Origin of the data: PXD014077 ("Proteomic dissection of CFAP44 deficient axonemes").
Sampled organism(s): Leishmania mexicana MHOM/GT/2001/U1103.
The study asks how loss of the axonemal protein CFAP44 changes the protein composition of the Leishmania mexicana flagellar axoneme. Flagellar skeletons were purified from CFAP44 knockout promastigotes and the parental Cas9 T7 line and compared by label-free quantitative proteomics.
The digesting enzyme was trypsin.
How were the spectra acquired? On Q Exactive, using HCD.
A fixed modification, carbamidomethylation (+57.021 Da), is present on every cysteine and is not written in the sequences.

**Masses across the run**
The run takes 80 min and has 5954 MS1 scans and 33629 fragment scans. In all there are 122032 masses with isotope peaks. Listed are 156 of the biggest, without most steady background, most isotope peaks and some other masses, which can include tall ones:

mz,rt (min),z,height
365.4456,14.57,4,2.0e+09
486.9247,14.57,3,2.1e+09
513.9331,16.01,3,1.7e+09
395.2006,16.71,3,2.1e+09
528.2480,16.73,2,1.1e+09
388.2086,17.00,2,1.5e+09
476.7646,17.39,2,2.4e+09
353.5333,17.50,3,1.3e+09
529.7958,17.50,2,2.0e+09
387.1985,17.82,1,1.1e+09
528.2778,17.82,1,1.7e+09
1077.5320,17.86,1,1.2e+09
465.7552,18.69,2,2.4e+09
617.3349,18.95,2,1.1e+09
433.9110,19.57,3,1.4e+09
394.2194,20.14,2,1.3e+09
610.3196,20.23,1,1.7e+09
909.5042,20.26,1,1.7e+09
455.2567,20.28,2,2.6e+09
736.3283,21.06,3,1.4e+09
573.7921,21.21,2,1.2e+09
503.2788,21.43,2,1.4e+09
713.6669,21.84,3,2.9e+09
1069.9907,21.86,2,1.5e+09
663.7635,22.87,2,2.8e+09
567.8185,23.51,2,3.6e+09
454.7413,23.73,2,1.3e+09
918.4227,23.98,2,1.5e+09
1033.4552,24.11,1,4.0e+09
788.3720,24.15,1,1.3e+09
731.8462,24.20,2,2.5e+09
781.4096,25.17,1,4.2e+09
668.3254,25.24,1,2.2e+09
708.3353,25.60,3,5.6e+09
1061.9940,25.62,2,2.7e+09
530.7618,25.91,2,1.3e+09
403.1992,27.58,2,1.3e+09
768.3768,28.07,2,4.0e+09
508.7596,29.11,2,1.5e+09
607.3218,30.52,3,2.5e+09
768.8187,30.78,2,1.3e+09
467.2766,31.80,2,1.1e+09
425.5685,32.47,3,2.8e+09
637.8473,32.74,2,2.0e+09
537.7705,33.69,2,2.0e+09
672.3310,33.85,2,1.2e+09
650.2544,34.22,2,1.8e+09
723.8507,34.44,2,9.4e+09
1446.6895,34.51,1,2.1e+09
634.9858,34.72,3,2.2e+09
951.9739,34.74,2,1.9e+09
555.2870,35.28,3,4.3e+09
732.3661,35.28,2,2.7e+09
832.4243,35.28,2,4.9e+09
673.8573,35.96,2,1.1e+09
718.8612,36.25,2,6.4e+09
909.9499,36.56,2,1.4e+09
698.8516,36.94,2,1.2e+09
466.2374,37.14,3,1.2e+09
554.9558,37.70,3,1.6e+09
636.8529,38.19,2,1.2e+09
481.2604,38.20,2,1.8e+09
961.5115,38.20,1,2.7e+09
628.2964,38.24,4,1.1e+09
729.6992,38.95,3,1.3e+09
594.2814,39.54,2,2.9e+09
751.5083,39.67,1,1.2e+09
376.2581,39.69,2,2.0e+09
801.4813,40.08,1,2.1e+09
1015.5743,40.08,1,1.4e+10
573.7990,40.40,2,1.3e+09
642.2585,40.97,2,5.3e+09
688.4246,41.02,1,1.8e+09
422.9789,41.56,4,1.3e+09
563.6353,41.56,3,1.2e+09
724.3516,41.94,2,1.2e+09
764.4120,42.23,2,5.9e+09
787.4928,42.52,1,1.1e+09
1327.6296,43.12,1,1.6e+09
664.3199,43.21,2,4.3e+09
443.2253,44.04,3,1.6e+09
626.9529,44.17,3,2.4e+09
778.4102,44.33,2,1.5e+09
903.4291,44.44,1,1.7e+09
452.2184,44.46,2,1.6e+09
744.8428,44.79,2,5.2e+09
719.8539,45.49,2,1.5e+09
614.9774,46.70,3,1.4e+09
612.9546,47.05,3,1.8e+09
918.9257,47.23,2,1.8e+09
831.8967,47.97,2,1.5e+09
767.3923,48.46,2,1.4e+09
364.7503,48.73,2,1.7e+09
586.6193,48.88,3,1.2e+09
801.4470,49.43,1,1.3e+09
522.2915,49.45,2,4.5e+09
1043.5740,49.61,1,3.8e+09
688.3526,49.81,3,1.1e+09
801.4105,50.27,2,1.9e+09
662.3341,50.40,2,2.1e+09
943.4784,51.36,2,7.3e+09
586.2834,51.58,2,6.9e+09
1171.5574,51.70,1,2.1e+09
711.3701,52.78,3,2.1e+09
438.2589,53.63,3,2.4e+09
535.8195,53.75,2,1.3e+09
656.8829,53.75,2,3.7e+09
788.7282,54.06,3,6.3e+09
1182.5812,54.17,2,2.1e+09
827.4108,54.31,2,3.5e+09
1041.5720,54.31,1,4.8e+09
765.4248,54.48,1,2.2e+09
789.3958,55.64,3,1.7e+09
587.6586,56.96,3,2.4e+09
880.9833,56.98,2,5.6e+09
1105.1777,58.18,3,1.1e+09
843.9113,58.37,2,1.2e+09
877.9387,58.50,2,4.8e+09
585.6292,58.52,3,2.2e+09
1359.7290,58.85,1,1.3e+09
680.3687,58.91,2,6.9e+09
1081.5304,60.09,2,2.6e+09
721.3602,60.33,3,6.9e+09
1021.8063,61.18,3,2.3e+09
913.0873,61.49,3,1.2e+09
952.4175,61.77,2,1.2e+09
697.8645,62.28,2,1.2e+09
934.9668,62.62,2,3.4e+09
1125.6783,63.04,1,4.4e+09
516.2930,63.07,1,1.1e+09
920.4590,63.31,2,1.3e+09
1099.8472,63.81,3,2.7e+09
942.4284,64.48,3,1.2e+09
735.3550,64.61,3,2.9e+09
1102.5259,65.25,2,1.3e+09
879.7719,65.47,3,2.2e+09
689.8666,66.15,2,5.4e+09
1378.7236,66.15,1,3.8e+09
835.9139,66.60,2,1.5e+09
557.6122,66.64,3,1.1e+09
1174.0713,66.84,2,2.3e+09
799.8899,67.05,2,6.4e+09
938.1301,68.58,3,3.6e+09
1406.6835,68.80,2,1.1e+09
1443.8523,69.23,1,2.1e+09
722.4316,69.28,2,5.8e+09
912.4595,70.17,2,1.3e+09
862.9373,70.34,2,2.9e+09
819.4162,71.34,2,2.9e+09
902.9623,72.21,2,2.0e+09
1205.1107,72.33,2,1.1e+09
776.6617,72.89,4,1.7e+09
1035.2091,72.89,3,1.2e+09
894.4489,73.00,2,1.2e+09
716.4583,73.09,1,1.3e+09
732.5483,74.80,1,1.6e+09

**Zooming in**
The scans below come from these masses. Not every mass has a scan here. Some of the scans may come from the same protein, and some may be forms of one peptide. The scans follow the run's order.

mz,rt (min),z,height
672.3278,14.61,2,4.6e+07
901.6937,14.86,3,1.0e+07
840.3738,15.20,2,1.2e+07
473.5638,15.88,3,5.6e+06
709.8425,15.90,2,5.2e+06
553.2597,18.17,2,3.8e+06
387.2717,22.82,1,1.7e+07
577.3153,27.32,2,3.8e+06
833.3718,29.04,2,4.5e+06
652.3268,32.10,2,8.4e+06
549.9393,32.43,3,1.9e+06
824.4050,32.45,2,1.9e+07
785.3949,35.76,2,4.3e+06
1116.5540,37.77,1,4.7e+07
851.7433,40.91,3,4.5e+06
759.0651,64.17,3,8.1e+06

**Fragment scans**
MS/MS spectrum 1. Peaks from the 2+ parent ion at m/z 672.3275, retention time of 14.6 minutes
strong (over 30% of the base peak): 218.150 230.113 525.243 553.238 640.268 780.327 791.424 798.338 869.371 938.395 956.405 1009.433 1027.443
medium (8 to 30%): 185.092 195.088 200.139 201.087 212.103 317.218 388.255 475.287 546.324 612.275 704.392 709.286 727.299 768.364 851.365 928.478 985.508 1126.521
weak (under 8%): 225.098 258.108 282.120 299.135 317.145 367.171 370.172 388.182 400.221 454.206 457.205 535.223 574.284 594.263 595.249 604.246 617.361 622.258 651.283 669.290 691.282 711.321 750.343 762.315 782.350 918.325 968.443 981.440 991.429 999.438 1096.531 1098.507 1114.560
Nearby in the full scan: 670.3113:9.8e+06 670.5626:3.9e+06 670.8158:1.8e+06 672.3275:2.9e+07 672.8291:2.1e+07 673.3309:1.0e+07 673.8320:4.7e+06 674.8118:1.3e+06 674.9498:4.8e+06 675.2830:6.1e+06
Fragment matches: no assignments
Call: unidentified

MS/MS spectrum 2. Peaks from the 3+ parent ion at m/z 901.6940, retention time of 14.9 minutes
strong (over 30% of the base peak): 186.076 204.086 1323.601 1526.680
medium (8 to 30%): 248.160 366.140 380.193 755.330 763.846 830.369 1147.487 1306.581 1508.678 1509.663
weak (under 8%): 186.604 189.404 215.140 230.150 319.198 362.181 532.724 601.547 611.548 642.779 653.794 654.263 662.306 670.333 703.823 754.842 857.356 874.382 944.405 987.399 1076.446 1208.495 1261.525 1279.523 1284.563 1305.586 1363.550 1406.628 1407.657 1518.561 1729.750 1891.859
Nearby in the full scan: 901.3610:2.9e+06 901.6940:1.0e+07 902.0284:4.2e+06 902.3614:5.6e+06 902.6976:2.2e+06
Fragment matches:
* 248.160 = y(2)
* 319.198 = y(3)
* 670.333 = y(6)
* 830.369 = y(7)
* 944.405 = y(8)
* 380.193 = b(3)
* 654.263 = b(5)
* 1076.446 = b(9)
* 230.150 = y(2)-H2O
* 532.724 = y(9)-NH3^2
* 362.181 = b(3)-H2O
* 987.399 = b(8)-H2O
* 215.140 = a(2)
* 186.076 = oxonium HexNAc-H2O
* 204.086 = oxonium HexNAc
* 366.140 = oxonium HexHexNAc
* 662.306 = Y0^2
* 763.846 = Y1^2
* 1323.601 = Y0
* 1526.680 = Y1
* 1729.750 = Y2
Call: ELHN(+1378.48)CTSYATK via the M+1 peak
Match confidence: probable
Source protein: Transmembrane protein (LMXM_31_0330, E9B2F4)

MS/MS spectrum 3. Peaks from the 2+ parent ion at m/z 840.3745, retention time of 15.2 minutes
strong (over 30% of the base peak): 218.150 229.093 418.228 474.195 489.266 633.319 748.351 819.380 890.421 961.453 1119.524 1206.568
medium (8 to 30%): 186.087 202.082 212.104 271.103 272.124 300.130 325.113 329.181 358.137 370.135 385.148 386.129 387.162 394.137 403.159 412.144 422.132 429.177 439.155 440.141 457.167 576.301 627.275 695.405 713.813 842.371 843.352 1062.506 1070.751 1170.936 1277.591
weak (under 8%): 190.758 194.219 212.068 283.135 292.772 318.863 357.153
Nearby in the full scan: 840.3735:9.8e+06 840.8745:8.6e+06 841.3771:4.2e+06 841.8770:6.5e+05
Fragment matches:
* 218.150 = y(2)
* 418.228 = y(4)
* 489.266 = y(5)
* 576.301 = y(6)
* 633.319 = y(7)
* 748.351 = y(8)
* 819.380 = y(9)
* 890.421 = y(10)
* 961.453 = y(11)
* 1062.506 = y(12)
* 1119.524 = y(13)
* 1206.568 = y(14)
* 1277.591 = y(15)
* 403.159 = b(4)
* 474.195 = b(5)
* 329.181 = y(3)-H2O
* 271.103 = b(3)-H2O
* 385.148 = b(4)-H2O
* 386.129 = b(4)-NH3
* 457.167 = b(5)-NH3
* 843.352 = b(10)-H2O
* 186.087 = int. NA
* 202.082 = int. SN
* 229.093 = int. NN
* 272.124 = int. AAE
* 300.130 = int. NNA
* 387.162 = int. SNNA
Call: SSNNASGTAAADGSAAEAK
Match confidence: secure
Source protein: Eukaryotic translation initiation factor eIF-4E,putative (LMXM_27_1620, E9AZ65)

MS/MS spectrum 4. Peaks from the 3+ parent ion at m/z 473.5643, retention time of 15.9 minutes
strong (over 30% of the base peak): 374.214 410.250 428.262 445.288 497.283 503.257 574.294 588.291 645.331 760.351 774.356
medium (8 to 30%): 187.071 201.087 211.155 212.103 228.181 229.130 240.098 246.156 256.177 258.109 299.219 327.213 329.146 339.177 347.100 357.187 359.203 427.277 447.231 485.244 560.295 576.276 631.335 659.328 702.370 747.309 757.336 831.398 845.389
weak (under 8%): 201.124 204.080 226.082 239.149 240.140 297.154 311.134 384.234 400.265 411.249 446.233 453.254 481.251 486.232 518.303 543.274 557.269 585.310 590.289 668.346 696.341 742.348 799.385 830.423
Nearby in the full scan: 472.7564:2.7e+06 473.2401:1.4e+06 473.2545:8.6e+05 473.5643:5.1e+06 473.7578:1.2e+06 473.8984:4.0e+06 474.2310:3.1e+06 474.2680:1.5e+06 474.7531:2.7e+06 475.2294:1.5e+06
Fragment matches:
* 246.156 = y(2)
* 374.214 = y(3)
* 503.257 = y(4)
* 574.294 = y(5)
* 645.331 = y(6)
* 760.351 = y(7)
* 831.398 = y(8)
* 256.177 = b(2)
* 327.213 = b(3)
* 428.262 = b(4)
* 588.291 = b(5)
* 659.328 = b(6)
* 774.356 = b(7)
* 845.389 = b(8)
* 229.130 = y(2)-NH3
* 357.187 = y(3)-NH3
* 485.244 = y(4)-H2O
* 486.232 = y(4)-NH3
* 557.269 = y(5)-NH3
* 742.348 = y(7)-H2O
* 239.149 = b(2)-NH3
* 410.250 = b(4)-H2O
* 757.336 = b(7)-NH3
* 228.181 = a(2)
* 299.219 = a(3)
* 400.265 = a(4)
* 560.295 = a(5)
* 631.335 = a(6)
* 187.071 = int. AD
* 201.087 = int. AE
* 240.098 = int. EQ-H2O
* 258.109 = int. EQ
* 311.134 = int. AEQ-H2O
* 329.146 = int. AEQ
* 347.100 = int. CAD
Call: RVATCADAAEQAR
Match confidence: secure
Source protein: Transmembrane protein (LMXM_31_0330, E9B2F4)

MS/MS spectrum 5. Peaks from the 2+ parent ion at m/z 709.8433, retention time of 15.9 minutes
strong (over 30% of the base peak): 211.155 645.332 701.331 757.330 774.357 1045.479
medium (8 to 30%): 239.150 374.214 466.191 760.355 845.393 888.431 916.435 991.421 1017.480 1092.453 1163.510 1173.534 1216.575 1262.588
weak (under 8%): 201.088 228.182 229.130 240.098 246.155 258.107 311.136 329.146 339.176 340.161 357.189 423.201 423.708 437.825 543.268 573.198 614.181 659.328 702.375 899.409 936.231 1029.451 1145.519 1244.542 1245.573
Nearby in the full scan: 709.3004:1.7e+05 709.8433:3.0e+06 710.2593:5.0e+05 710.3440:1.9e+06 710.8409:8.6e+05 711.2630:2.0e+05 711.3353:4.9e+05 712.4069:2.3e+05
The same neutral mass as scan 4, in a different charge state and at about the same time. The peaks in common include scan 4's b(6), b(7), b(8), y(2), y(3), y(6) and y(7).
Fragment matches:
* 246.155 = y(2)
* 374.214 = y(3)
* 645.332 = y(6)
* 760.355 = y(7)
* 991.421 = y(9)
* 1163.510 = y(11)
* 1262.588 = y(12)
* 659.328 = b(6)
* 774.357 = b(7)
* 845.393 = b(8)
* 423.201 = b(8)^2
* 916.435 = b(9)
* 1045.479 = b(10)
* 1173.534 = b(11)
* 229.130 = y(2)-NH3
* 357.189 = y(3)-NH3
* 239.150 = b(2)-NH3
* 757.330 = b(7)-NH3
* 899.409 = b(9)-NH3
* 228.182 = a(2)
* 888.431 = a(9)
* 1017.480 = a(10)
* 701.331 = precursor-NH3^2
* 201.088 = int. AE
* 240.098 = int. EQ-H2O
* 258.107 = int. EQ
* 311.136 = int. AEQ-H2O
* 329.146 = int. AEQ
Call: RVATCADAAEQAR
Match confidence: secure
Source protein: Transmembrane protein (LMXM_31_0330, E9B2F4)

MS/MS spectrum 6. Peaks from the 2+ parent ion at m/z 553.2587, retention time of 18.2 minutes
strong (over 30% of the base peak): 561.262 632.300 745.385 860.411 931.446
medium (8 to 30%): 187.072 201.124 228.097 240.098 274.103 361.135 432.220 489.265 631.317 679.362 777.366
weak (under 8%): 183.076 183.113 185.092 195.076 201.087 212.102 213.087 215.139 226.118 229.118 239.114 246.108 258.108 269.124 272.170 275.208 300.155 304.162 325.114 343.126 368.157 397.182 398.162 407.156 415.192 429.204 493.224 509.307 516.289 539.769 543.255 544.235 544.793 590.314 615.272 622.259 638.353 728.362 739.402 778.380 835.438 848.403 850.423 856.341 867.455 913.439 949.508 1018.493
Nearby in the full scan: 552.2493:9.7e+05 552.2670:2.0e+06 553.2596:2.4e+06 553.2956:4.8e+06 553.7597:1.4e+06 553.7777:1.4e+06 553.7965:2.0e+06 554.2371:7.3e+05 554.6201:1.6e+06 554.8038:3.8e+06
Fragment matches:
* 304.162 = y(2)
* 432.220 = y(3)
* 561.262 = y(4)
* 632.300 = y(5)
* 745.385 = y(6)
* 860.411 = y(7)
* 931.446 = y(8)
* 246.108 = b(3)
* 361.135 = b(4)
* 415.192 = y(3)-NH3
* 543.255 = y(4)-H2O
* 544.235 = y(4)-NH3
* 615.272 = y(5)-NH3
* 728.362 = y(6)-NH3
* 913.439 = y(8)-H2O
* 228.097 = b(3)-H2O
* 343.126 = b(4)-H2O
* 183.076 = int. AE-H2O
* 187.072 = int. AD
* 201.087 = int. AE
* 201.124 = int. DL-CO
* 229.118 = int. DL
* 240.098 = int. EQ-H2O
* 258.108 = int. EQ
* 274.103 = int. SAD
* 300.155 = int. ADL
Call: SSADLAEQER
Match confidence: secure
Source protein: Transmembrane protein (LMXM_31_0330, E9B2F4)

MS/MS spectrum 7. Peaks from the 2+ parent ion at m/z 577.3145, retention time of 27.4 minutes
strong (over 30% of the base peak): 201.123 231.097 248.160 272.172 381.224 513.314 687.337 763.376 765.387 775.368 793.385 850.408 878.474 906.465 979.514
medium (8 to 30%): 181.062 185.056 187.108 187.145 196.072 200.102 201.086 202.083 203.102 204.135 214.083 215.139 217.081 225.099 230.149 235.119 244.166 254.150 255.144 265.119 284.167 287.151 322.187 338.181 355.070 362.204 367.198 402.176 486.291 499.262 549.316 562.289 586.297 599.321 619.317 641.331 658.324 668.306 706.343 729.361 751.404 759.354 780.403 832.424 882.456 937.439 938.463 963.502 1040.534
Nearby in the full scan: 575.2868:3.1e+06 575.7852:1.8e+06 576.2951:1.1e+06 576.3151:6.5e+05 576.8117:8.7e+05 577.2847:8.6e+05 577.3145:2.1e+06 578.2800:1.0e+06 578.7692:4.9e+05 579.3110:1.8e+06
Fragment matches:
* 248.160 = y(2)
* 619.317 = b(5)
* 706.343 = b(6)
* 793.385 = b(7)
* 906.465 = b(8)
* 230.149 = y(2)-H2O
* 287.151 = b(2)-NH3
* 402.176 = b(3)-NH3
* 775.368 = b(7)-H2O
* 765.387 = a(7)
* 878.474 = a(8)
Call: FRDVTSSLTK
Match confidence: favoured
Source protein: RNA helicase (LMXM_36_2830, E9AT60), if the peptide is right

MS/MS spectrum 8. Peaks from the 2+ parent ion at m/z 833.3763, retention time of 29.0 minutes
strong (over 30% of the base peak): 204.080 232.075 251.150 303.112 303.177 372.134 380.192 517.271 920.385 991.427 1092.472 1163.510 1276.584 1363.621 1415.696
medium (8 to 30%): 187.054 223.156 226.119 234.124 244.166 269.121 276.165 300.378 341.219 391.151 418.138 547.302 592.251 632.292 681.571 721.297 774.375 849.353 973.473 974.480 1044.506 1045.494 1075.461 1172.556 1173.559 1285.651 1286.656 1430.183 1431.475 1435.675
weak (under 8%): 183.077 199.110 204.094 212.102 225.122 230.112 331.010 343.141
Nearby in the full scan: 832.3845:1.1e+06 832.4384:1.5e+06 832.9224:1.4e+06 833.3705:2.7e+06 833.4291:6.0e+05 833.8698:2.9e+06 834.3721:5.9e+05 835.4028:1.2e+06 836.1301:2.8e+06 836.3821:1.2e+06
Fragment matches:
* 303.177 = y(2)
* 592.251 = y(4)
* 721.297 = y(5)
* 849.353 = y(6)
* 920.385 = y(7)
* 991.427 = y(8)
* 1092.472 = y(9)
* 1163.510 = y(10)
* 1276.584 = y(11)
* 1363.621 = y(12)
* 232.075 = b(2)
* 303.112 = b(3)
* 1075.461 = y(9)-NH3
* 372.134 = b(4)-H2O
* 204.080 = a(2)
* 212.102 = int. AAS-H2O
* 230.112 = int. AAS
* 418.138 = int. QEC
Call: CAASLATAAQECEQR
Match confidence: probable
Source protein: Transmembrane protein (LMXM_31_0330, E9B2F4)

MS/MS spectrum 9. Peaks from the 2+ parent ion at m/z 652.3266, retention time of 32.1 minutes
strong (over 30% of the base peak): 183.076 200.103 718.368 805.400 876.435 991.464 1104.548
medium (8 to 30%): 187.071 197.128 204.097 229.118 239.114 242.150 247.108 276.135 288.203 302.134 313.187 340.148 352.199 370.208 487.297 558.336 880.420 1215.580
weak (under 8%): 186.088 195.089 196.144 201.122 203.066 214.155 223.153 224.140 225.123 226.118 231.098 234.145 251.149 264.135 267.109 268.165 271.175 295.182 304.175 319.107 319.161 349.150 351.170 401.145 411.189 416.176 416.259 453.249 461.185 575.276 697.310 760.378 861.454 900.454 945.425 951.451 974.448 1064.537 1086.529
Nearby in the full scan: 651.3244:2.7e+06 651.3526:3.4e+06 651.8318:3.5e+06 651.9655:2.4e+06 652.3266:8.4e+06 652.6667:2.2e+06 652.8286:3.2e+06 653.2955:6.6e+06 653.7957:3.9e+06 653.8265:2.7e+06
Fragment matches:
* 288.203 = y(2)
* 416.259 = y(3)
* 487.297 = y(4)
* 558.336 = y(5)
* 718.368 = y(6)
* 805.400 = y(7)
* 876.435 = y(8)
* 991.464 = y(9)
* 1104.548 = y(10)
* 200.103 = b(2)
* 313.187 = b(3)
* 271.175 = y(2)-NH3
* 351.170 = y(6)-NH3^2
* 1086.529 = y(10)-H2O
* 1215.580 = y(11)-NH3
* 183.076 = b(2)-NH3
* 411.189 = b(4)-NH3
* 187.071 = int. DA
* 201.122 = int. LD-CO
* 214.155 = int. QL-CO
* 229.118 = int. LD
* 242.150 = int. QL
* 319.107 = int. ASC
Call: AQLDASCAAQLR
Match confidence: secure
Source protein: Transmembrane protein (LMXM_31_0330, E9B2F4)

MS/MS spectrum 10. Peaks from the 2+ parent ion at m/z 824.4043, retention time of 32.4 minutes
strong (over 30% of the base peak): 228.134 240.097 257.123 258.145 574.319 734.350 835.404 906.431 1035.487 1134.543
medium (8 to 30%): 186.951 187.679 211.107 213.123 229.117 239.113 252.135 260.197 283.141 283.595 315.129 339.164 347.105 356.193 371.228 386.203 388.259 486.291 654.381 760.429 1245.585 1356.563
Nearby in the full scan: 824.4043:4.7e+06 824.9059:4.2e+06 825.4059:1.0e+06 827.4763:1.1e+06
Fragment matches:
* 260.197 = y(2)
* 388.259 = y(3)
* 574.319 = y(5)
* 734.350 = y(6)
* 835.404 = y(7)
* 906.431 = y(8)
* 1035.487 = y(9)
* 1134.543 = y(10)
* 258.145 = b(3)
* 386.203 = b(4)
* 371.228 = y(3)-NH3
* 1245.585 = y(11)-NH3
* 211.107 = int. VE-H2O
* 228.134 = int. VQ
* 229.117 = int. VE
* 257.123 = int. QQ
* 315.129 = int. GEQ
* 347.105 = int. CGE
* 356.193 = int. VQQ
Call: SAVQQVEATCGEQLK
Match confidence: secure
Source protein: Transmembrane protein (LMXM_31_0330, E9B2F4)

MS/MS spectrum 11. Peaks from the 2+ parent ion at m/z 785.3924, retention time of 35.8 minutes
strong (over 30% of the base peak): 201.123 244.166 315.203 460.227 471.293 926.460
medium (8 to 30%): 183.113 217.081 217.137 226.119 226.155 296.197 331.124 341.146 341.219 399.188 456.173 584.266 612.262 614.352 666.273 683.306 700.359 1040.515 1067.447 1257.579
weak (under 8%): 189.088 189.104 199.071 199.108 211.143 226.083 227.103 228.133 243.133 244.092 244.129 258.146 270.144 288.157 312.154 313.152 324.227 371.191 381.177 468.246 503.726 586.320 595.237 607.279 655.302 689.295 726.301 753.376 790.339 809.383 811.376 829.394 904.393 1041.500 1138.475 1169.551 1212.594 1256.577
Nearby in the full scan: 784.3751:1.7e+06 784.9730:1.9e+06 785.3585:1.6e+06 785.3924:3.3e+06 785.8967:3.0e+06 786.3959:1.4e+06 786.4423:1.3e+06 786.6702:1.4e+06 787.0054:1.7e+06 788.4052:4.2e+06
Fragment matches:
* 244.166 = y(2)
* 315.203 = y(3)
* 471.293 = y(5)
* 586.320 = y(6)
* 700.359 = y(7)
* 926.460 = y(9)
* 1169.551 = y(11)
* 1256.577 = y(12)
* 201.123 = b(2)
* 226.155 = y(2)-H2O
* 183.113 = b(2)-H2O
* 296.197 = b(3)-H2O
* 189.088 = int. SE-CO
* 199.071 = int. SE-H2O
* 199.108 = int. PE-CO
* 217.081 = int. SE
* 226.083 = int. EN-H2O
* 227.103 = int. PE
* 228.133 = int. GVA
* 244.092 = int. EN
* 270.144 = int. SLS-H2O
* 288.157 = int. SLS
* 331.124 = int. SEN
* 341.146 = int. ENP
* 456.173 = int. PEND
* 612.262 = int. PENDGV
Call: ISLSENPENDGVAPK
Match confidence: secure
Source protein: non-specific serine/threonine protein kinase (LMXM_34_5190, E9B745)

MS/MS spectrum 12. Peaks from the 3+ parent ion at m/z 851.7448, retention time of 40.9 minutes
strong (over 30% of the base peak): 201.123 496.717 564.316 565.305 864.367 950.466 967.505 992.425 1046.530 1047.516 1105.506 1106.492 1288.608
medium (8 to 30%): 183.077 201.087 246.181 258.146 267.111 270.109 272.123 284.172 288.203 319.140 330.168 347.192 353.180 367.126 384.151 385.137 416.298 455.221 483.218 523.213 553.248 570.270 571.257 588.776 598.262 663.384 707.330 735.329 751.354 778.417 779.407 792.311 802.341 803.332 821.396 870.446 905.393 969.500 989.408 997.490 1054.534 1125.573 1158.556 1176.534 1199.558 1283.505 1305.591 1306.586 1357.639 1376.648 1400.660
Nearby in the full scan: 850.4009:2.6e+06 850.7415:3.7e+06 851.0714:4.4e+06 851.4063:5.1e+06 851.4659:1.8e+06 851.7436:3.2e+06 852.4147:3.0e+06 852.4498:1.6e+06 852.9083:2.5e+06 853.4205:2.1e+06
Fragment matches: no assignments
Call: not identified

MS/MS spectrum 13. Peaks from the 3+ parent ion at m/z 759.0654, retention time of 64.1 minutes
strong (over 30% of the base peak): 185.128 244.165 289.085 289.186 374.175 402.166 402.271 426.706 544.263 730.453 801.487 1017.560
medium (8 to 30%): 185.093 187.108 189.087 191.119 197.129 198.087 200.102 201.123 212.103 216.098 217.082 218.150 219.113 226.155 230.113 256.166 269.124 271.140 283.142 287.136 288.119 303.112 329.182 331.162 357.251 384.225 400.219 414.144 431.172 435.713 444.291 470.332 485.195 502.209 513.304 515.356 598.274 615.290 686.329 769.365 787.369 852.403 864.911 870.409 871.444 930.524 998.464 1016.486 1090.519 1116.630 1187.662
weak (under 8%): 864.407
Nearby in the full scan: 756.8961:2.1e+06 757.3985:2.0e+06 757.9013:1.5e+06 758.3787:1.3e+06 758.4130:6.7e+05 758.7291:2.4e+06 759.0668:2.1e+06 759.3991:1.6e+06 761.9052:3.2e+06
Fragment matches:
* 218.150 = y(2)
* 289.186 = y(3)
* 402.271 = y(4)
* 515.356 = y(5)
* 730.453 = y(7)
* 801.487 = y(8)
* 930.524 = y(9)
* 1017.560 = y(10)
* 1116.630 = y(11)
* 1187.662 = y(12)
* 185.128 = b(2)
* 256.166 = b(3)
* 384.225 = b(4)
* 544.263 = b(5)
* 615.290 = b(6)
* 686.329 = b(7)
* 787.369 = b(8)
* 1016.486 = b(10)
* 201.123 = y(2)-NH3
* 598.274 = b(6)-NH3
* 769.365 = b(8)-H2O
* 870.409 = b(9)-H2O
* 998.464 = b(10)-H2O
* 187.108 = int. VS
* 189.087 = int. SE-CO
* 198.087 = int. SQ-H2O
* 200.102 = int. AQ
* 212.103 = int. TQ-H2O
* 216.098 = int. SQ
* 217.082 = int. SE
* 230.113 = int. TQ
* 269.124 = int. ASQ-H2O
* 271.140 = int. AAQ
* 287.136 = int. ASQ
* 288.119 = int. SEA
* 303.112 = int. CAA
* 329.182 = int. SQL
* 331.162 = int. TTQ
* 400.219 = int. ASQL
* 431.172 = int. AAQC
Call: LAAQCAATTQAAVSEASQLLAAK via the M+1 peak
Match confidence: secure
Source protein: Transmembrane protein (LMXM_31_0330, E9B2F4)

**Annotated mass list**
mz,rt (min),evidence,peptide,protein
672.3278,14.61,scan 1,no label,-
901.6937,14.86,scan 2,ELHN(+1378.48)CTSYATK via the M+1 peak,Transmembrane protein (E9B2F4)
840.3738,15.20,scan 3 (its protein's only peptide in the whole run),SSNNASGTAAADGSAAEAK,"Eukaryotic translation initiation factor eIF-4E,putative (E9AZ65) (rests on one peptide)"
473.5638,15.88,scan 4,RVATCADAAEQAR,Transmembrane protein (E9B2F4)
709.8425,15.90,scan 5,RVATCADAAEQAR,Transmembrane protein (E9B2F4)
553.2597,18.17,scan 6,SSADLAEQER,Transmembrane protein (E9B2F4)
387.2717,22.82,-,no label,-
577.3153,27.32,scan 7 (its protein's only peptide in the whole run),FRDVTSSLTK (uncertain),"RNA helicase (E9AT60), if the peptide is right (rests on one peptide)"
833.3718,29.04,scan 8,CAASLATAAQECEQR,Transmembrane protein (E9B2F4)
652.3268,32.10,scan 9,AQLDASCAAQLR,Transmembrane protein (E9B2F4)
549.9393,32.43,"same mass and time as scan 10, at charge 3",SAVQQVEATCGEQLK,Transmembrane protein (E9B2F4)
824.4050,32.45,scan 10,SAVQQVEATCGEQLK,Transmembrane protein (E9B2F4)
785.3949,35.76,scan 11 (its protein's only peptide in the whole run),ISLSENPENDGVAPK,non-specific serine/threonine protein kinase (E9B745) (rests on one peptide)
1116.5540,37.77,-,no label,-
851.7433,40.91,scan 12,no label,-
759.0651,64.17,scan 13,LAAQCAATTQAAVSEASQLLAAK via the M+1 peak,Transmembrane protein (E9B2F4)

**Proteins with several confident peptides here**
- Scans 2, 4, 5, 6, 8, 9, 10 and 13: 7 peptides of Transmembrane protein (LMXM_31_0330, E9B2F4). These scans cover residues 622-632, 669-678, 722-736, 776-790, 821-833, 841-852 and 999-1021 of its 1576 residues.